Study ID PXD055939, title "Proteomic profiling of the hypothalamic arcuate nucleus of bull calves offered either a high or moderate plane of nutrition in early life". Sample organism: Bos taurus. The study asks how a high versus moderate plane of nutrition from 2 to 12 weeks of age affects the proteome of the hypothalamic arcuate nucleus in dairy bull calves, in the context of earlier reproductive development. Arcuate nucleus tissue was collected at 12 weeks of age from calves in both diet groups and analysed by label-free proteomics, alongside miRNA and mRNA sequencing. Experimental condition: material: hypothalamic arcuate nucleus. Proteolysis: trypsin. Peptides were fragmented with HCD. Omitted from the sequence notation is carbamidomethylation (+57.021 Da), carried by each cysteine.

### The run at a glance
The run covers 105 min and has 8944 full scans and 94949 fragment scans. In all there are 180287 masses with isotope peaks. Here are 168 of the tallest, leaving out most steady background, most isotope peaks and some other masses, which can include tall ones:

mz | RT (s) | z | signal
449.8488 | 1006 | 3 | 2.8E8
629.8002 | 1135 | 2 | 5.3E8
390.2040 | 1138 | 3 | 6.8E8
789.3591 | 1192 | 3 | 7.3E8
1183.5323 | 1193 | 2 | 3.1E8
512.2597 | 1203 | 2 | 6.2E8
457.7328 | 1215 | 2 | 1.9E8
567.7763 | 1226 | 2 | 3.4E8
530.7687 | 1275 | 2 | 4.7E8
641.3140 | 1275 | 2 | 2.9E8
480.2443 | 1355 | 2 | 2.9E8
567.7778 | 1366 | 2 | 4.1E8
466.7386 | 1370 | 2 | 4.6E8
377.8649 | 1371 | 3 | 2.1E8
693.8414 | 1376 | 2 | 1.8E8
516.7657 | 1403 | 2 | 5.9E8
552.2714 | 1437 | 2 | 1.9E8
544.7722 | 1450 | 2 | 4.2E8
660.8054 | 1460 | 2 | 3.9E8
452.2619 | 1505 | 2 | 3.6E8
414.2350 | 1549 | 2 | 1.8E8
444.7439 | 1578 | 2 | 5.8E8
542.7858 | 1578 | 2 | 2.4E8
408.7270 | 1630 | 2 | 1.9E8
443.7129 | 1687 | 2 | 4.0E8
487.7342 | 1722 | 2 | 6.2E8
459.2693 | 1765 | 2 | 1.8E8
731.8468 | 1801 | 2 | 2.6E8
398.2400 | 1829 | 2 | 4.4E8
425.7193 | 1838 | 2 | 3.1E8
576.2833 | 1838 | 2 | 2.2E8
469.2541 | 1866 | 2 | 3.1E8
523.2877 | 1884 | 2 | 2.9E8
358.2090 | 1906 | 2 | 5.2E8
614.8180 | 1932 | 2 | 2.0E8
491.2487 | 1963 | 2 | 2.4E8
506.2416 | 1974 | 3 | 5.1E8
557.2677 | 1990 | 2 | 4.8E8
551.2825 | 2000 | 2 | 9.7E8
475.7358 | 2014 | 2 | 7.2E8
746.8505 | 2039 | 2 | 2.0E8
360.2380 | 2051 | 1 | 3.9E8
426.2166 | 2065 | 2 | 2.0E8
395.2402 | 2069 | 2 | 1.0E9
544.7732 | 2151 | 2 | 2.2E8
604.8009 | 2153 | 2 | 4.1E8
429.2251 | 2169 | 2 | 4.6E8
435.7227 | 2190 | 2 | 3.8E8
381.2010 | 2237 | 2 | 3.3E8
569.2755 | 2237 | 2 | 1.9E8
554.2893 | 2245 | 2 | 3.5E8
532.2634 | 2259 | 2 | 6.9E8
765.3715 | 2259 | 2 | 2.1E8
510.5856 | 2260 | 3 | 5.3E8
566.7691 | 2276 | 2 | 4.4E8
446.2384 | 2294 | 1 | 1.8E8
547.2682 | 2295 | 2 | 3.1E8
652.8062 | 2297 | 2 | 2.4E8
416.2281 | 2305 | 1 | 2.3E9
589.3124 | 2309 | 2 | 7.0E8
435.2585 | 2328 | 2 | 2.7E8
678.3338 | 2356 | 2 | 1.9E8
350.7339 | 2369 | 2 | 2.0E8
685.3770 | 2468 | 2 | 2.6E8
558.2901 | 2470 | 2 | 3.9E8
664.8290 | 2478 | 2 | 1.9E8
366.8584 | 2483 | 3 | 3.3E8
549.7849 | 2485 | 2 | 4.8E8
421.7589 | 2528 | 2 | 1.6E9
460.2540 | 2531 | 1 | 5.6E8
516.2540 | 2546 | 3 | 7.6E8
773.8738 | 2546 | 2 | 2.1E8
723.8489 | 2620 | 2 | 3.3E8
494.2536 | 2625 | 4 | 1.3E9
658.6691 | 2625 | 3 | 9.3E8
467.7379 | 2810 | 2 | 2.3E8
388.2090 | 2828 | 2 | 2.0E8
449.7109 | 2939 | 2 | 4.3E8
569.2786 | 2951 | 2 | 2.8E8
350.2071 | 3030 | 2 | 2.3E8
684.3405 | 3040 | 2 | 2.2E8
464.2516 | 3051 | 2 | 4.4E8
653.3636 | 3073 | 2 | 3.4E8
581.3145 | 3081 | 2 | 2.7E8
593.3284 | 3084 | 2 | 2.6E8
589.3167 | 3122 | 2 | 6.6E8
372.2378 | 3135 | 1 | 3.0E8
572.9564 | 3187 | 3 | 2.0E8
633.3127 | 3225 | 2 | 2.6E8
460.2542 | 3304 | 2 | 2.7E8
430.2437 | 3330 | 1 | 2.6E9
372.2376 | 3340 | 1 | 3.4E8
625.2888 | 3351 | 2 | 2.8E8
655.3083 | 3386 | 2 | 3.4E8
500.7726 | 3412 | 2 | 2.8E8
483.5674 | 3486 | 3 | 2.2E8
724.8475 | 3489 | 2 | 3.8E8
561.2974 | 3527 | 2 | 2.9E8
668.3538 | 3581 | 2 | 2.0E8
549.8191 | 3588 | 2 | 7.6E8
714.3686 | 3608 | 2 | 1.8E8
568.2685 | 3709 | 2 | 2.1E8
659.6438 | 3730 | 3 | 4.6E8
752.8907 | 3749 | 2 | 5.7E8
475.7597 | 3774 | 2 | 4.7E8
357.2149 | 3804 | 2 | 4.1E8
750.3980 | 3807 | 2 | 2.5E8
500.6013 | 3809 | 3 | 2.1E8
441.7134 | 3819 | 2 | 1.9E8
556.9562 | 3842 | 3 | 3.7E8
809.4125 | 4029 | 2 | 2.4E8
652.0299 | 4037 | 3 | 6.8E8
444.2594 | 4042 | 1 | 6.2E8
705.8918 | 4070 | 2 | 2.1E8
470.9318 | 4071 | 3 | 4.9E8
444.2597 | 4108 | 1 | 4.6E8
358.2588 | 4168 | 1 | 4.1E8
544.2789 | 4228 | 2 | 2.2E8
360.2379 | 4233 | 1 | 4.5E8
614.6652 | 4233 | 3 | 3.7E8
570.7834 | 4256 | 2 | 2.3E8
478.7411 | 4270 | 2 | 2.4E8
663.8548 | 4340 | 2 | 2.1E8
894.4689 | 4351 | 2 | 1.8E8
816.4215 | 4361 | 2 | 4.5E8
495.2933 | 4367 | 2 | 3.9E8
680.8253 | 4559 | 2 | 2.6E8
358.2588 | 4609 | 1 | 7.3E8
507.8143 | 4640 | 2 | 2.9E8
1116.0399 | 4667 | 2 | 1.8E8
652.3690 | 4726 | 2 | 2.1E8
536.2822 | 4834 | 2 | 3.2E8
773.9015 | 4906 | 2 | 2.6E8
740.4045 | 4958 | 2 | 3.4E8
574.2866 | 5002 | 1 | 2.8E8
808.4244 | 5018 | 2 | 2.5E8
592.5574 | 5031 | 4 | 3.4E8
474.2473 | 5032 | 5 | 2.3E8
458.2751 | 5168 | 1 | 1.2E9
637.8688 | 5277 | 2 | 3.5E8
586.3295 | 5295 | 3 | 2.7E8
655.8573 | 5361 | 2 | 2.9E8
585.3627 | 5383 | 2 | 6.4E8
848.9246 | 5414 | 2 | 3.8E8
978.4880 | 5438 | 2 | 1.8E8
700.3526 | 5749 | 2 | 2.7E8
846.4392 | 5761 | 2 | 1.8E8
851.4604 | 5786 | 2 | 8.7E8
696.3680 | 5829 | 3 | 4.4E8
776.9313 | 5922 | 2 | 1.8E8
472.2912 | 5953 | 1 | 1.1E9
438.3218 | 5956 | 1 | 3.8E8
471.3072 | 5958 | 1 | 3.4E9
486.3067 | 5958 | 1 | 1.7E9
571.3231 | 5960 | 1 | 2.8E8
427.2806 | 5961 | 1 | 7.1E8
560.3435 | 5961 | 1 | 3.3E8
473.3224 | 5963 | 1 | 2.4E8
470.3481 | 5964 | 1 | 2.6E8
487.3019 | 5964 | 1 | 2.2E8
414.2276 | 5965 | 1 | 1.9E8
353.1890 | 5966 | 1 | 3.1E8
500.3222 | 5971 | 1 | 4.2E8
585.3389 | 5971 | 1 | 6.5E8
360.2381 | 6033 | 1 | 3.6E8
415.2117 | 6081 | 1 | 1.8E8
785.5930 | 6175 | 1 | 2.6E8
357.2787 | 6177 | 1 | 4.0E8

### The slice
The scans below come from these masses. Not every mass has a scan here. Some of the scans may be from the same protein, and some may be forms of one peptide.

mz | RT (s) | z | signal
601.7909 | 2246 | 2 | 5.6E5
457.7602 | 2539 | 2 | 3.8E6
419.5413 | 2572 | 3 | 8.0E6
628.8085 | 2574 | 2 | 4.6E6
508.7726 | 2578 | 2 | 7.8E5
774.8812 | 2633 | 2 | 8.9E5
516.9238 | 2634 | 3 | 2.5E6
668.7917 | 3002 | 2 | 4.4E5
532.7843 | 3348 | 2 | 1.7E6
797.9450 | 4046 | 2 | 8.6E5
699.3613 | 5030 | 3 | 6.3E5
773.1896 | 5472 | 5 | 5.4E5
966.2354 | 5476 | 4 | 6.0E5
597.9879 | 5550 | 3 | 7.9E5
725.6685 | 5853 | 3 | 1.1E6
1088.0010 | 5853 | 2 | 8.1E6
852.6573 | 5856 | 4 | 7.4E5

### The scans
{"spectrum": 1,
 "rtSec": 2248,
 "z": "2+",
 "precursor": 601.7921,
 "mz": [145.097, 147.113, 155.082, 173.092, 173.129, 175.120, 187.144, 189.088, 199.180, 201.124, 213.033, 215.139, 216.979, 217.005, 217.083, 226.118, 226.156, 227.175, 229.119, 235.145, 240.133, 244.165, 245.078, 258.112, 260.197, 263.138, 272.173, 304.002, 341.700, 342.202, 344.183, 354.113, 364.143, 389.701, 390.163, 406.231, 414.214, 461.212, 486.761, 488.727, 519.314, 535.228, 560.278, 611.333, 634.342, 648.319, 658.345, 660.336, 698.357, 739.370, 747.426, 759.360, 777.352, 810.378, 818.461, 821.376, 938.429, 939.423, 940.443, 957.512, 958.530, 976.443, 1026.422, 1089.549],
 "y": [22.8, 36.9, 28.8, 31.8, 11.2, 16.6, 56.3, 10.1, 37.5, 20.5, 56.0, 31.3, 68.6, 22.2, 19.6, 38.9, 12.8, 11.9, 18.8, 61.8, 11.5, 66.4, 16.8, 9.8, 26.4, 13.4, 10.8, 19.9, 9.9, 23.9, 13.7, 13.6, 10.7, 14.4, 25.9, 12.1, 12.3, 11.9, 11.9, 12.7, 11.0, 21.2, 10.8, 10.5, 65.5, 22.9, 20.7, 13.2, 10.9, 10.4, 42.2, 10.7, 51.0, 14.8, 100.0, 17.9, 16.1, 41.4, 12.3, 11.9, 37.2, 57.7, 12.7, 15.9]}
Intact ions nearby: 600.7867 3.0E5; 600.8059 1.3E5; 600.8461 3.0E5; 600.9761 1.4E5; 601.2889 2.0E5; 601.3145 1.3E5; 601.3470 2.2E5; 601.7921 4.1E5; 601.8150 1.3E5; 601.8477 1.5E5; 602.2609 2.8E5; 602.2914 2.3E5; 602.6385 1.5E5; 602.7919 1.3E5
What each peak is: no ion series assigned
What it could be: not identified

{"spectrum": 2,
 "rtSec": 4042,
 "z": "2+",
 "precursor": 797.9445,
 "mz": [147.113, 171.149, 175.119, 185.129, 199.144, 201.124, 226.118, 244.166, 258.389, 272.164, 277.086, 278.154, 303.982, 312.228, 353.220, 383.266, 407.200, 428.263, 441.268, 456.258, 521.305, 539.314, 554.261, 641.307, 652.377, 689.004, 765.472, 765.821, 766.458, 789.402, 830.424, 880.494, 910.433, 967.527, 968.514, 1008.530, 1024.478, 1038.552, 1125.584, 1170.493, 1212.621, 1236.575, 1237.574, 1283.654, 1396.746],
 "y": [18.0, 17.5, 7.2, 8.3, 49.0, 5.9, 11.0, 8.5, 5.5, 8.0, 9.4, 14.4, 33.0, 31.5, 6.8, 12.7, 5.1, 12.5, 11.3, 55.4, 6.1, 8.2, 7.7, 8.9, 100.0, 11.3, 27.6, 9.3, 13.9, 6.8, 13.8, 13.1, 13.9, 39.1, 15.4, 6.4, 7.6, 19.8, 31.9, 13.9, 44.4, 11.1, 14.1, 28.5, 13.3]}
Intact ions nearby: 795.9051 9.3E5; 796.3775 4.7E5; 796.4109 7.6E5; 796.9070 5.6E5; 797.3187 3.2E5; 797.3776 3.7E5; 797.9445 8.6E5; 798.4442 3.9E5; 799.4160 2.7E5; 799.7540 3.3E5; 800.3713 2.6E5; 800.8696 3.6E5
What each peak is: 171.149 = a2 | 175.119 = y1 | 185.129 = internal-LA | 199.144 = b2 | 312.228 = b3 | 383.266 = b4 | 456.258 = y4 | 539.314 = b6-H2O | 652.377 = y6 | 765.472 = y7 | 830.424 = b9 | 880.494 = y8 | 967.527 = y9 | 1038.552 = y10 | 1125.584 = y11 | 1212.621 = y12 | 1283.654 = y13 | 1396.746 = y14
What it could be:
  VVLASSASDIPVPSPR	confident

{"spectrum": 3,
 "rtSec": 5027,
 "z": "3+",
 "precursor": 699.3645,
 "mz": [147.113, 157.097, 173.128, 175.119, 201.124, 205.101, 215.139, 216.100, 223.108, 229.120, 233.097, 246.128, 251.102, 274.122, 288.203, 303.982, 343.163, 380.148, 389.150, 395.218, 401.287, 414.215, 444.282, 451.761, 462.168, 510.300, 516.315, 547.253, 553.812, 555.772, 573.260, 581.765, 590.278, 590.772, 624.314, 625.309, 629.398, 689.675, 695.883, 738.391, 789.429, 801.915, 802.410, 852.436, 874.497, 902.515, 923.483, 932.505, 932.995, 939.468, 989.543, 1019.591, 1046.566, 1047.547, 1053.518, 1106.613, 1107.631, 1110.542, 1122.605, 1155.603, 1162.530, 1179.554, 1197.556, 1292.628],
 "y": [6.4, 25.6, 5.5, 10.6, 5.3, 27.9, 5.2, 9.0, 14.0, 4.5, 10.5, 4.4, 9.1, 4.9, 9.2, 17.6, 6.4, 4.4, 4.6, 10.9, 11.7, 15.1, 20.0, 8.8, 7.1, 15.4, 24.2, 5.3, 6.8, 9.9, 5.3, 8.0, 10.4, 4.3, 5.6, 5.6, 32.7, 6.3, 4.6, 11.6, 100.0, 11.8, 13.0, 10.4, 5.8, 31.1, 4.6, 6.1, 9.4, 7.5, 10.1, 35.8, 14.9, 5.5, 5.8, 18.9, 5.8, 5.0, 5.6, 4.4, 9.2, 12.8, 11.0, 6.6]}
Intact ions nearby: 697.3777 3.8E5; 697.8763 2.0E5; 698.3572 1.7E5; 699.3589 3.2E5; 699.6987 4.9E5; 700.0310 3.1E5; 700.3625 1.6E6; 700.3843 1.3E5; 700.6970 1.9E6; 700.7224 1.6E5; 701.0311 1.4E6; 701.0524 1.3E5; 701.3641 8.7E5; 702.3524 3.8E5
What each peak is: 147.113 = y1 | 205.101 = a2 | 233.097 = b2 | 343.163 = internal-NDL | 444.282 = y4 | 462.168 = b4 | 510.300 = y9++ | 553.812 = y10++ | 923.483 = y17-H2O++ | 932.505 = y17++ | 1019.591 = y9 | 1106.613 = y10
What it could be:
  TMNDLSSQLSPLDLHPSLK	probable

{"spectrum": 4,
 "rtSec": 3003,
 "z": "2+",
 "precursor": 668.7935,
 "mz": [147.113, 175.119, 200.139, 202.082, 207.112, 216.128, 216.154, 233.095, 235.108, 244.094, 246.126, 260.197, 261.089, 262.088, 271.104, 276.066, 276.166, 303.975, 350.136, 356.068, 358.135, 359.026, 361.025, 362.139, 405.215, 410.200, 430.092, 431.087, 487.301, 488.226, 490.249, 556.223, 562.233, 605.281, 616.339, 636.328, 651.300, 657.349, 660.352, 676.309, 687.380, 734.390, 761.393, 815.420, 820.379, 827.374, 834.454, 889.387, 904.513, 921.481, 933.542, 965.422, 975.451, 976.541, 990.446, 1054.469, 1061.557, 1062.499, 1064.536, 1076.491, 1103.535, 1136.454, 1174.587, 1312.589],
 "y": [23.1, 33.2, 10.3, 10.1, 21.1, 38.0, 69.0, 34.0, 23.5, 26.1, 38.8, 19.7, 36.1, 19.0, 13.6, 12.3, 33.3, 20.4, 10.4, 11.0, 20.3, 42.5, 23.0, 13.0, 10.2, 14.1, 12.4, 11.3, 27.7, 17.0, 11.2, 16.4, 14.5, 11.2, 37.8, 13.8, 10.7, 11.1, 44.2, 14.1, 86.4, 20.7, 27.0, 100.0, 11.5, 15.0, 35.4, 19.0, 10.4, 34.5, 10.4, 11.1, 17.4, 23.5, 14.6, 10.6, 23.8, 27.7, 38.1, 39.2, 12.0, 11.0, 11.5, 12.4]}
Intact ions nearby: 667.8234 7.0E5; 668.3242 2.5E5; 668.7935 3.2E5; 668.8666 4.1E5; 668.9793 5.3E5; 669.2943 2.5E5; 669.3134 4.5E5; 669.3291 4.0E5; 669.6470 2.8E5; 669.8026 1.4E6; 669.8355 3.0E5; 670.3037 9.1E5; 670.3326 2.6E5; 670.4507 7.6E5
What each peak is: 147.113 = y1 | 233.095 = a2 | 260.197 = y2 | 261.089 = b2 | 362.139 = b3 | 488.226 = y8++ | 490.249 = y4 | 556.223 = internal-PLDDD | 605.281 = y5 | 815.420 = y7 | 975.451 = y8 | 1076.491 = y9
What it could be:
  METCPLDDDLK	confident
Further peaks fit a co-eluting peptide: QGQEHIGSSCSFAEQALR/3 at m/z 668.98, with 175.119 = y1 | 487.301 = y4 | 616.339 = y5 | 687.380 = y6 | 921.481 = y8 | 1312.589 = y12

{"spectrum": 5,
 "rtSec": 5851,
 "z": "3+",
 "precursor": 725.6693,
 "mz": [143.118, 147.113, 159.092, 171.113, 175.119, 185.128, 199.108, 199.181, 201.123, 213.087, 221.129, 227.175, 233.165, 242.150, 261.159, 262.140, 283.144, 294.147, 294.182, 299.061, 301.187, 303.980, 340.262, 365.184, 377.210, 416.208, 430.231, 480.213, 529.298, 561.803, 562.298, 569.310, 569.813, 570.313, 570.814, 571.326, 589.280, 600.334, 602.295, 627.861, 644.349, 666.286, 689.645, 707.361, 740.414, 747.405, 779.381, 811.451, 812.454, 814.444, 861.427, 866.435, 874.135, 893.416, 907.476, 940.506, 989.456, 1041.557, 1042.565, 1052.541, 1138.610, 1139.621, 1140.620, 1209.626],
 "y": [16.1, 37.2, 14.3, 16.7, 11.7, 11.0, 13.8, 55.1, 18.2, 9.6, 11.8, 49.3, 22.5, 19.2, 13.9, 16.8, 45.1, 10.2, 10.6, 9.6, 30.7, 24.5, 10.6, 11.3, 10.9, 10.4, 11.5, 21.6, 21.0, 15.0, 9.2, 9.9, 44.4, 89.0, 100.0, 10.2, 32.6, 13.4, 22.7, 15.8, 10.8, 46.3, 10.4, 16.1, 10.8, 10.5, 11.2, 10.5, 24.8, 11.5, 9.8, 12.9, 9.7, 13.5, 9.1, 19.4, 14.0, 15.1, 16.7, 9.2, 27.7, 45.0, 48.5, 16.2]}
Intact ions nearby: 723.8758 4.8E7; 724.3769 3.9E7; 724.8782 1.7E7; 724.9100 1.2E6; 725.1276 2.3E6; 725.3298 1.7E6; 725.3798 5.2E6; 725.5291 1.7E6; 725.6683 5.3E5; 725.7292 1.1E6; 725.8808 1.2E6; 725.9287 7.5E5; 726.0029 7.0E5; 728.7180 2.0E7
What each peak is: 147.113 = y1 | 159.092 = imm W | 199.181 = a2 | 227.175 = b2 | 242.150 = internal-LAG | 294.147 = y2 | 301.187 = y3-CH4SO | 340.262 = b3 | 365.184 = y3 | 480.213 = y4 | 602.295 = y5-CH4SO | 666.286 = y5 | 779.381 = y6 | 861.427 = b8 | 893.416 = y7 | 989.456 = y8-CH4SO
What it could be:
  LLLAGYDDFNCNIWDAM[Oxidation]K	confident

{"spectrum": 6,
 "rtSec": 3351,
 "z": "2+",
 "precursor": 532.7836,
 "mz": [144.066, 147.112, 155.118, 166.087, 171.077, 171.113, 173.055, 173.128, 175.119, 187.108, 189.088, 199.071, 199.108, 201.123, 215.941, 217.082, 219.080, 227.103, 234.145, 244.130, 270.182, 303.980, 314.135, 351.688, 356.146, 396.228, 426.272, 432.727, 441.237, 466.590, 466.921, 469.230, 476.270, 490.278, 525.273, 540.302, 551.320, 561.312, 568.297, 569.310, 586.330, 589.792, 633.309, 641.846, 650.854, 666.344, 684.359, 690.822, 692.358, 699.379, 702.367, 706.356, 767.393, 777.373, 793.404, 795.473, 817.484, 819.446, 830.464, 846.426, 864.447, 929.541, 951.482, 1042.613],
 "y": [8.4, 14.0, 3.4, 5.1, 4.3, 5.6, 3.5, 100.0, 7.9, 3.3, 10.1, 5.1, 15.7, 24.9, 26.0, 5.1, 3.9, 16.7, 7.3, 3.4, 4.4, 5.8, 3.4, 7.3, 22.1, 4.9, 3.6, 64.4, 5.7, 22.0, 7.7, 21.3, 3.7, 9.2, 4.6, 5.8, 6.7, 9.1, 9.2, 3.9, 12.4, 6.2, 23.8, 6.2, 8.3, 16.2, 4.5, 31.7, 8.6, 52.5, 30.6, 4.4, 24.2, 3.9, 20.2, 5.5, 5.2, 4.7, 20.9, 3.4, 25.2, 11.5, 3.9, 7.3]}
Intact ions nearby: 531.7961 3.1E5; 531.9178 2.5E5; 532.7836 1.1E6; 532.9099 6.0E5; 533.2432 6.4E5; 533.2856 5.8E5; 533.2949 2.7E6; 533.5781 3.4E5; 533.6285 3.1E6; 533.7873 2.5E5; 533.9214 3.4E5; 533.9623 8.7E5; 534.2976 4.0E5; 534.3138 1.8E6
What each peak is: 147.112 = y1 | 173.128 = a2 | 201.123 = b2 | 270.182 = a3 | 314.135 = internal-PTD | 432.727 = y8++ | 551.320 = y5 | 666.344 = y6 | 767.393 = y7 | 864.447 = y8 | 951.482 = y9
What it could be:
  LSPTDGSFLK	confident
Further peaks fit a co-eluting peptide: DGVTMAPAFR/2 at m/z 532.76, with 173.055 = b2 | 175.119 = y1 | 490.278 = y4 | 561.312 = y5 | 692.358 = y6 | 793.404 = y7

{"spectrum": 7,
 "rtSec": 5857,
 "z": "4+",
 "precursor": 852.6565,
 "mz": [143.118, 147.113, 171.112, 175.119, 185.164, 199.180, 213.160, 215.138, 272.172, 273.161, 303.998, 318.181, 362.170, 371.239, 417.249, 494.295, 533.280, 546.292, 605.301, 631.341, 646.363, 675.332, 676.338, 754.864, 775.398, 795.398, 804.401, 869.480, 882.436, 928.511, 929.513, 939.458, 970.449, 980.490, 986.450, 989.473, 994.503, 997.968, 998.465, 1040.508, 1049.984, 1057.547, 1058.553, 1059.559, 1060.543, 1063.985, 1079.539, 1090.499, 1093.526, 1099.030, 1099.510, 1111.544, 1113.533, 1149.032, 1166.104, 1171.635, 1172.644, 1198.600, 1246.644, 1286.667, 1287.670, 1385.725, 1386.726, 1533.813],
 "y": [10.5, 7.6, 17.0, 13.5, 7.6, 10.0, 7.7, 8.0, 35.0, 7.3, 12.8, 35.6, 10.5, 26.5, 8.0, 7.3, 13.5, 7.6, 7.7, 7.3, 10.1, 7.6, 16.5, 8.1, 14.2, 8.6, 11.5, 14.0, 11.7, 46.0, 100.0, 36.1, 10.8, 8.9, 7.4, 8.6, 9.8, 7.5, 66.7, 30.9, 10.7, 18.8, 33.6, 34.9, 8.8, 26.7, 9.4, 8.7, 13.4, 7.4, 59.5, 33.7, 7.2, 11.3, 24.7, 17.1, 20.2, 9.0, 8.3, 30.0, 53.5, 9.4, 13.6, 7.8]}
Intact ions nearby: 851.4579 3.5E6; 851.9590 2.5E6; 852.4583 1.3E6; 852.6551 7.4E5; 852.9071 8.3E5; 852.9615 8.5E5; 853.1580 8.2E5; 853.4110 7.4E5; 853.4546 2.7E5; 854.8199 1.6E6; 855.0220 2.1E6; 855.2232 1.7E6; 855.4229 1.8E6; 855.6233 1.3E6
What each peak is: 147.113 = y1 | 494.295 = y4 | 546.292 = b11++ | 754.864 = b15++ | 795.398 = y6 | 804.401 = b16++ | 882.436 = y7 | 939.458 = y8 | 970.449 = y19-NH3++ | 989.473 = b20-H2O++ | 998.465 = b20++ | 1040.508 = y9 | 1063.985 = b21++ | 1090.499 = b22-H2O++ | 1093.526 = y10-H2O | 1099.510 = b22++ | 1111.544 = y10 | 1149.032 = b23++
What it could be:
  AGVLAGHDN[Deamidated]RVSCLGVTDDGMAVATGSWDSFLK	likely

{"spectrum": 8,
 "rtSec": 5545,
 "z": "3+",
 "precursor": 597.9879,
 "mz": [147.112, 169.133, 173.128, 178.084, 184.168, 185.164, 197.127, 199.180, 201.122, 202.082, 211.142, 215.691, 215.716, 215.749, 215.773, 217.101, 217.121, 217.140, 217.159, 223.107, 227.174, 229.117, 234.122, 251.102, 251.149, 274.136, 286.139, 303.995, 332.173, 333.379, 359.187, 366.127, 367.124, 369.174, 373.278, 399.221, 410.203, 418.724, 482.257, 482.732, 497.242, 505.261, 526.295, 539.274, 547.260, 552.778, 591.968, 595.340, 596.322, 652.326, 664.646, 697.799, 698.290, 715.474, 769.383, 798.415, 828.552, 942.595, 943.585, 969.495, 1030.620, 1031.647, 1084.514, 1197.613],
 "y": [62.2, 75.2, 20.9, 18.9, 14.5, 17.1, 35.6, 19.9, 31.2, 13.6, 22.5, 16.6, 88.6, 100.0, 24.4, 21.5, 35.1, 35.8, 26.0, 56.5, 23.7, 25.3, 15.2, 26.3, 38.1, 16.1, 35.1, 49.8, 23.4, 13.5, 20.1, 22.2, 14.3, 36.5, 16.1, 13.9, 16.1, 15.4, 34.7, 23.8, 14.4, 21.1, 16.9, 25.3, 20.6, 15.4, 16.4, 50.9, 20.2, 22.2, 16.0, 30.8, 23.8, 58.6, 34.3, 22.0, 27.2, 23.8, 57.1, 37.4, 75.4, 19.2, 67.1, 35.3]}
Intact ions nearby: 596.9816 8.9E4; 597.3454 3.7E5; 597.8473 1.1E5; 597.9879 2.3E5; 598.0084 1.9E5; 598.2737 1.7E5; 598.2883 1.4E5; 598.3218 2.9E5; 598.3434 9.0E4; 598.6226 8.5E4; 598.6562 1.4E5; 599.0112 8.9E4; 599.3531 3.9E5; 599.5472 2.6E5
What each peak is: 147.112 = y1 | 169.133 = a2 | 197.127 = b2 | 286.139 = internal-GDL | 369.174 = b4 | 399.221 = internal-GDLL | 482.257 = b5 | 526.295 = y4 | 595.340 = b6 | 769.383 = y6 | 798.415 = y14++ | 969.495 = y8 | 1084.514 = y9 | 1197.613 = y10
What it could be:
  PVGDLLIDSLQDHIEK	probable
  PVGDLLIDSLQDHLEK	unlikely
I/L variants: identical fragment masses.

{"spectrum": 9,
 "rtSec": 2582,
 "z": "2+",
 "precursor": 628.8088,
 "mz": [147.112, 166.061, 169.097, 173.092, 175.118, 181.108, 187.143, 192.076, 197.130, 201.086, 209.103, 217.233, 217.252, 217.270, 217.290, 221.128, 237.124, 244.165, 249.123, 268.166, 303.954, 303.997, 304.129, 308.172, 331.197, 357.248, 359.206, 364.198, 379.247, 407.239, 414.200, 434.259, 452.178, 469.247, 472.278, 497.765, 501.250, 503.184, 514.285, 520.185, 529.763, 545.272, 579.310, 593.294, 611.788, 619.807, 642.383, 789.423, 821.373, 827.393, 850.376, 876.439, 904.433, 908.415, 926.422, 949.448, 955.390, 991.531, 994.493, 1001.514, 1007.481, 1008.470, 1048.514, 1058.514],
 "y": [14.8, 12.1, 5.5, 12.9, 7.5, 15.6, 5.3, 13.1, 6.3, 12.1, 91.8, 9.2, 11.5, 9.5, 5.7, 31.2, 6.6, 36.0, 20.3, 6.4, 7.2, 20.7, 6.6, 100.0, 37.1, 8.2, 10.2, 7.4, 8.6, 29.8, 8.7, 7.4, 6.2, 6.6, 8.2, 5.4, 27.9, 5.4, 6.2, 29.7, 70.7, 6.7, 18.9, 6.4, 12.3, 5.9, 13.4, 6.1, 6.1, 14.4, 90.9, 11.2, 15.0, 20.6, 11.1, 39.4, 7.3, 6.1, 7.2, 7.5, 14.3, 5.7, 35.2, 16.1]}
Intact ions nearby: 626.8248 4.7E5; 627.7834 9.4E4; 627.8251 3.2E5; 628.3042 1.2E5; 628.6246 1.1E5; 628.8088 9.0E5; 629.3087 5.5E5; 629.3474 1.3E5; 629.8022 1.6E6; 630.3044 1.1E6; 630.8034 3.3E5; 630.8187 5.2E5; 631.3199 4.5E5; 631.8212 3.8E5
What each peak is: 147.112 = y1 | 181.108 = a2 | 197.130 = internal-VP | 209.103 = b2 | 308.172 = b3 | 331.197 = y3 | 379.247 = a4 | 407.239 = b4 | 520.185 = internal-PCFD | 593.294 = y5 | 619.807 = prec-H2O++ | 850.376 = y7 | 908.415 = b8-H2O | 926.422 = b8 | 949.448 = y8 | 1048.514 = y9
What it could be:
  AHVVPCFDPSK	confident
Further peaks fit a co-eluting peptide: AEGPDM[Oxidation]AVDLPK/2 at m/z 629.80, with 201.086 = b2 | 244.165 = y2 | 357.248 = y3 | 472.278 = y4 | 642.383 = y6 | 789.423 = y7 | 1058.514 = y10

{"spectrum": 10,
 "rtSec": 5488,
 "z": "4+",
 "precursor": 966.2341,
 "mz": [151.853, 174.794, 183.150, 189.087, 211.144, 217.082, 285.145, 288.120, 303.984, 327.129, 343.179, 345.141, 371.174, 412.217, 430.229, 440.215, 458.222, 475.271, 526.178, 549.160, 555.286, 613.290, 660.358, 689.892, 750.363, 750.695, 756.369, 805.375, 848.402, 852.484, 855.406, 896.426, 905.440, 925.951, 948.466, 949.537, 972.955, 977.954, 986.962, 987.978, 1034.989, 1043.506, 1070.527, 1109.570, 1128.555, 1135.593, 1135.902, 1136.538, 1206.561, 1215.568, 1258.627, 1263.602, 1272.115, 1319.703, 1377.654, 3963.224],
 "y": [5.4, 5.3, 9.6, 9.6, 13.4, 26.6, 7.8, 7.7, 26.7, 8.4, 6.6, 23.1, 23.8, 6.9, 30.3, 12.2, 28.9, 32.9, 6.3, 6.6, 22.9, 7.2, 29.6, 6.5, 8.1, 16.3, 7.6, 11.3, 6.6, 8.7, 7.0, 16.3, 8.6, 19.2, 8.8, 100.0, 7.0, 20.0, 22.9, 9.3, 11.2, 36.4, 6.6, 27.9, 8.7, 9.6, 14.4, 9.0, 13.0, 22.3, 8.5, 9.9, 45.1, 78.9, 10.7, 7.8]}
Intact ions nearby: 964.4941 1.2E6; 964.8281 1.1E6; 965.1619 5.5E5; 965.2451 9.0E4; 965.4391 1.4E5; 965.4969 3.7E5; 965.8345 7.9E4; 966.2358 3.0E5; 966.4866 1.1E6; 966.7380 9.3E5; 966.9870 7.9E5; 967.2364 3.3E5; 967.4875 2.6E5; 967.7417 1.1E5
What each peak is: 183.150 = internal-LP-CO | 189.087 = a2 | 211.144 = internal-LP | 217.082 = b2 | 288.120 = b3 | 327.129 = b4-H2O | 345.141 = b4 | 371.174 = internal-PLC | 430.229 = a5 | 440.215 = b5-H2O | 458.222 = b5 | 475.271 = y9++ | 555.286 = b6 | 660.358 = y12++ | 756.369 = b22+++ | 848.402 = b24+++ | 852.484 = y8 | 949.537 = y9 | 1109.570 = y10 | 1206.561 = b23-H2O++ | 1215.568 = b23++ | 1263.602 = b24-NH3++ | 1272.115 = b24++ | 1319.703 = y12
What it could be:
  SEAGLPAEVHIQDHGDGTHTITYIPLCPGAYTVTIK	probable

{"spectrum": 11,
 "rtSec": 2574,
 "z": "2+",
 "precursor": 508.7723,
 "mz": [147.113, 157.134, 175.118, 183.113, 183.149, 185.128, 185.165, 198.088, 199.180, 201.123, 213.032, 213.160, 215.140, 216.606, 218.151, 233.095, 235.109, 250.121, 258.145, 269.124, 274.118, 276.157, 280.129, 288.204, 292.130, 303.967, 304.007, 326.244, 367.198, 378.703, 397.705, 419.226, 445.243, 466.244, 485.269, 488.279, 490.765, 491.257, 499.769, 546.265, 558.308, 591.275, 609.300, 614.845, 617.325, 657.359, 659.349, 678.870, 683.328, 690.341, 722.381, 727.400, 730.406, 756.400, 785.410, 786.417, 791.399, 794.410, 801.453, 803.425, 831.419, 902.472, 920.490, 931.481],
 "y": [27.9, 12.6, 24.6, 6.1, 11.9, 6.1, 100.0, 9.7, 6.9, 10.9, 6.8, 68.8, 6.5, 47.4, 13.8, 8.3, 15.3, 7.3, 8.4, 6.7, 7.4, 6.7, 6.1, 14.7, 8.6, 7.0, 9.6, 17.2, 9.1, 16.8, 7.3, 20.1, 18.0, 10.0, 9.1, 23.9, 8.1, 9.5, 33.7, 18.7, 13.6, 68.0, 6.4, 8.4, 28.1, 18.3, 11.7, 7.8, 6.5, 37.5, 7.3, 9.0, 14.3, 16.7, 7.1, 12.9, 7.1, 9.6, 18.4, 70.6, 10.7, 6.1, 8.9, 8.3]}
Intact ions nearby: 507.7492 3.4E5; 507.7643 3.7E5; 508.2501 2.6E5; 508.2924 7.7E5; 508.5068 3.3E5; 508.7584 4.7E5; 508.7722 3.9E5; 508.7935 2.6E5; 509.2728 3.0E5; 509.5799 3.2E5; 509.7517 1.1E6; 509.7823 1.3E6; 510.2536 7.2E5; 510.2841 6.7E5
What each peak is: 175.118 = y1 | 198.088 = b2-H2O | 269.124 = b3-H2O | 288.204 = y2 | 488.279 = y4 | 499.769 = prec-H2O++ | 617.325 = y5 | 730.406 = y6 | 801.453 = y7
What it could be:
  QSALEAELR	possible
  QSALEAEIR	possible
I/L variants: identical fragment masses.

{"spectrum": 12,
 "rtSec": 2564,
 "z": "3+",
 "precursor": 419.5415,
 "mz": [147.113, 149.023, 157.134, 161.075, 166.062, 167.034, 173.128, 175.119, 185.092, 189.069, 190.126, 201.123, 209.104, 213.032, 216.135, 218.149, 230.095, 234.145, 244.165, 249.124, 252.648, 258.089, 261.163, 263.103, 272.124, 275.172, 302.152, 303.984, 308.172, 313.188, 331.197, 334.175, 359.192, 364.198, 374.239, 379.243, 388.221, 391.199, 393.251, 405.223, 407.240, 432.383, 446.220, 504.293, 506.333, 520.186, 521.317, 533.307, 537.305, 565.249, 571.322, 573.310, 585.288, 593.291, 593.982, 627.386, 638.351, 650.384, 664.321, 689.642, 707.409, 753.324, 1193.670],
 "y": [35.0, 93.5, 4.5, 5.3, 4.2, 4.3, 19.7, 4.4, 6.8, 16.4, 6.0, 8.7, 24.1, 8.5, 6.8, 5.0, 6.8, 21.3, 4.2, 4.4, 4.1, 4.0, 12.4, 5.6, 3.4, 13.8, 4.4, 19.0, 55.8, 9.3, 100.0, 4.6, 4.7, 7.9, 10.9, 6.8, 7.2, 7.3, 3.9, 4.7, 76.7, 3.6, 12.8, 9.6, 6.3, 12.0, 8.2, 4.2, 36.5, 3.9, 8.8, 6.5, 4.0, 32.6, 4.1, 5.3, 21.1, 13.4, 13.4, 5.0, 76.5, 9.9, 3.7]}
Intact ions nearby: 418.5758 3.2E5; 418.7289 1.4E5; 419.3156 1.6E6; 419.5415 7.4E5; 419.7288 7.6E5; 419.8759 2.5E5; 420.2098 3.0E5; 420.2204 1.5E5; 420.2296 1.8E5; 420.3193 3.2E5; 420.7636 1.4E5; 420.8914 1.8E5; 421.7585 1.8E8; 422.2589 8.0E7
The same neutral mass as scan 9, in a different charge state and at about the same time. Shared peaks include that scan's b2, b3, b4, y1, y3 and y5.
What each peak is: 147.113 = y1 | 185.092 = internal-PS | 209.104 = b2 | 216.135 = y2-H2O | 230.095 = internal-PC-CO | 234.145 = y2 | 252.648 = b5++ | 258.089 = internal-PC | 263.103 = internal-FD | 308.172 = b3 | 313.188 = y3-H2O | 331.197 = y3 | 379.243 = a4 | 407.240 = b4 | 446.220 = y4 | 504.293 = b5 | 520.186 = internal-PCFD | 593.291 = y5 | 664.321 = b6 | 753.324 = y6
What it could be:
  AHVVPCFDPSK	confident

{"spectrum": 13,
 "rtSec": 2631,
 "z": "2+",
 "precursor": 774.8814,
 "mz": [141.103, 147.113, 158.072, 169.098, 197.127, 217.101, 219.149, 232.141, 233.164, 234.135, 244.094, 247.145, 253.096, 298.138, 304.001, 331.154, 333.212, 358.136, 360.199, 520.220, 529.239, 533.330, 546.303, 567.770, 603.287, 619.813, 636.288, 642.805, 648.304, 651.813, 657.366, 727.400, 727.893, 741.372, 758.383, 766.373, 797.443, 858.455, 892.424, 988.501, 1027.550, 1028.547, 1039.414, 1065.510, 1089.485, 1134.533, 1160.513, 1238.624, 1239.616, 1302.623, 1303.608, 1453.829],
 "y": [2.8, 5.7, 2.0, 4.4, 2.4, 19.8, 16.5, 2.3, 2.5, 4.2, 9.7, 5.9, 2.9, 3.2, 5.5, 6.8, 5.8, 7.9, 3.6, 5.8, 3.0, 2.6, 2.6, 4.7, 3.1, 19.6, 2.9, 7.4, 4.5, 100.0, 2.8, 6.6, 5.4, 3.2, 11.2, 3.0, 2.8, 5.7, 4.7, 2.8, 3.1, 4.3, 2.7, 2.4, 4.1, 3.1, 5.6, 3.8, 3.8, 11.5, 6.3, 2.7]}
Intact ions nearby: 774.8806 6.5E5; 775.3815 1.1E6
What each peak is: 141.103 = internal-PA-CO | 147.113 = y1 | 169.098 = internal-PA | 197.127 = internal-VP | 219.149 = a2 | 247.145 = b2 | 333.212 = y3 | 533.330 = y5 | 567.770 = y10++ | 603.287 = y11++ | 619.813 = y12-CH4SO++ | 642.805 = y12-H2O++ | 651.813 = y12++ | 766.373 = prec-NH3++ | 858.455 = y8 | 1134.533 = y10 | 1238.624 = y12-CH4SO | 1239.616 = y12-CH4SO iso1 | 1302.623 = y12
What it could be:
  FVPAEM[Oxidation]GMHTVSVK	confident

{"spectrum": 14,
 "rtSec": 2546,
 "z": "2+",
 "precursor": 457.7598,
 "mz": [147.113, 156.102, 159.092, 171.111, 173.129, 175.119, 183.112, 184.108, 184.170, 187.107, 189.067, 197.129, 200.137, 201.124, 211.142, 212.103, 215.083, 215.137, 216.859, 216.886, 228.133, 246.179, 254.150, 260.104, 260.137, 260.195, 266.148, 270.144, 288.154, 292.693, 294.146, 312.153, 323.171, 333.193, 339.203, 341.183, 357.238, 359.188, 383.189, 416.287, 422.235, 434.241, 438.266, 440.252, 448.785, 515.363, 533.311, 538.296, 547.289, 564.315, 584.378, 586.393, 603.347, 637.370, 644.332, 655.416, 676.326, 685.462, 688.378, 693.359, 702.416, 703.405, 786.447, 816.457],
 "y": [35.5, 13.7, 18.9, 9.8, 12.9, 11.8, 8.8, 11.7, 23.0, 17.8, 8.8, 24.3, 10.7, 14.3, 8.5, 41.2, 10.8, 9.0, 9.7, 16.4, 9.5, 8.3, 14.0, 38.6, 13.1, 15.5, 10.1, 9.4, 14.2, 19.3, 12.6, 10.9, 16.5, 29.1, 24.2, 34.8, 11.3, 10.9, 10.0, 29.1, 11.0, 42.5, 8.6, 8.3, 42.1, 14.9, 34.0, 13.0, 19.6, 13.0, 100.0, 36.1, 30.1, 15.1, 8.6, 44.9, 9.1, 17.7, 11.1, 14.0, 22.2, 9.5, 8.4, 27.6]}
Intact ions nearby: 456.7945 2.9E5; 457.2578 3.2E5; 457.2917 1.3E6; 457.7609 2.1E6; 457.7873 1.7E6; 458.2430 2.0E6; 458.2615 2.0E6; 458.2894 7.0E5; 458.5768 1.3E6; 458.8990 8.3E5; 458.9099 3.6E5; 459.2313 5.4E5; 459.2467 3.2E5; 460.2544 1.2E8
What each peak is: 147.113 = y1 | 246.179 = y2 | 260.104 = b3 | 292.693 = y5++ | 339.203 = internal-PLQ | 422.235 = y8++ | 438.266 = internal-PLQV | 584.378 = y5 | 655.416 = y6 | 786.447 = y7
What it could be:
  AGMAPLQVK	confident

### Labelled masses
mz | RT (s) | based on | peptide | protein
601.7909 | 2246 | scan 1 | unlabelled | -
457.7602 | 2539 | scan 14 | AGMAPLQVK | FLNA
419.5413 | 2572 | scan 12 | AHVVPCFDPSK | FLNA
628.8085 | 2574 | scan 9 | AHVVPCFDPSK | FLNA
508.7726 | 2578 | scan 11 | QSALEAELR (I or L uncertain) | UTRN
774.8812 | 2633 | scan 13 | FVPAEM[Oxidation]GMHTVSVK | FLNA
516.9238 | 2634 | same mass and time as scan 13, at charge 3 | FVPAEM[Oxidation]GMHTVSVK | FLNA
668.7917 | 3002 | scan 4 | METCPLDDDLK | UTRN
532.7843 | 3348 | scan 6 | LSPTDGSFLK | UTRN
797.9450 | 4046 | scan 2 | VVLASSASDIPVPSPR | UTRN
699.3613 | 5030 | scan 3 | TMNDLSSQLSPLDLHPSLK | UTRN
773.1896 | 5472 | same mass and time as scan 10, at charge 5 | SEAGLPAEVHIQDHGDGTHTITYIPLCPGAYTVTIK | FLNA
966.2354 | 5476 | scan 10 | SEAGLPAEVHIQDHGDGTHTITYIPLCPGAYTVTIK | FLNA
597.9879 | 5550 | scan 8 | PVGDLLIDSLQDHIEK | UTRN
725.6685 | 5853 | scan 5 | LLLAGYDDFNCNIWDAM[Oxidation]K | GNB2
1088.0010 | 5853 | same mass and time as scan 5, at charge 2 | LLLAGYDDFNCNIWDAM[Oxidation]K | GNB2
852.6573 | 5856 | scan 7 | AGVLAGHDN[Deamidated]RVSCLGVTDDGMAVATGSWDSFLK (uncertain) | GNB2 (or a close relative), if the peptide is right

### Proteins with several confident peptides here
- Scans 2, 3, 4, 6, 8 and 11: 6 peptides of Utrophin (UTRN, F1MRT9). These scans cover residues 446-456, 2048-2057, 2208-2223, 2437-2445, 2721-2736 and 2753-2771 of its 3436 residues.
- Scans 9, 10, 12, 13 and 14: 4 peptides of Filamin A (FLNA, F1N169). These scans cover residues 1152-1162, 1199-1234, 1478-1486 and 2202-2215 of its 2647 residues.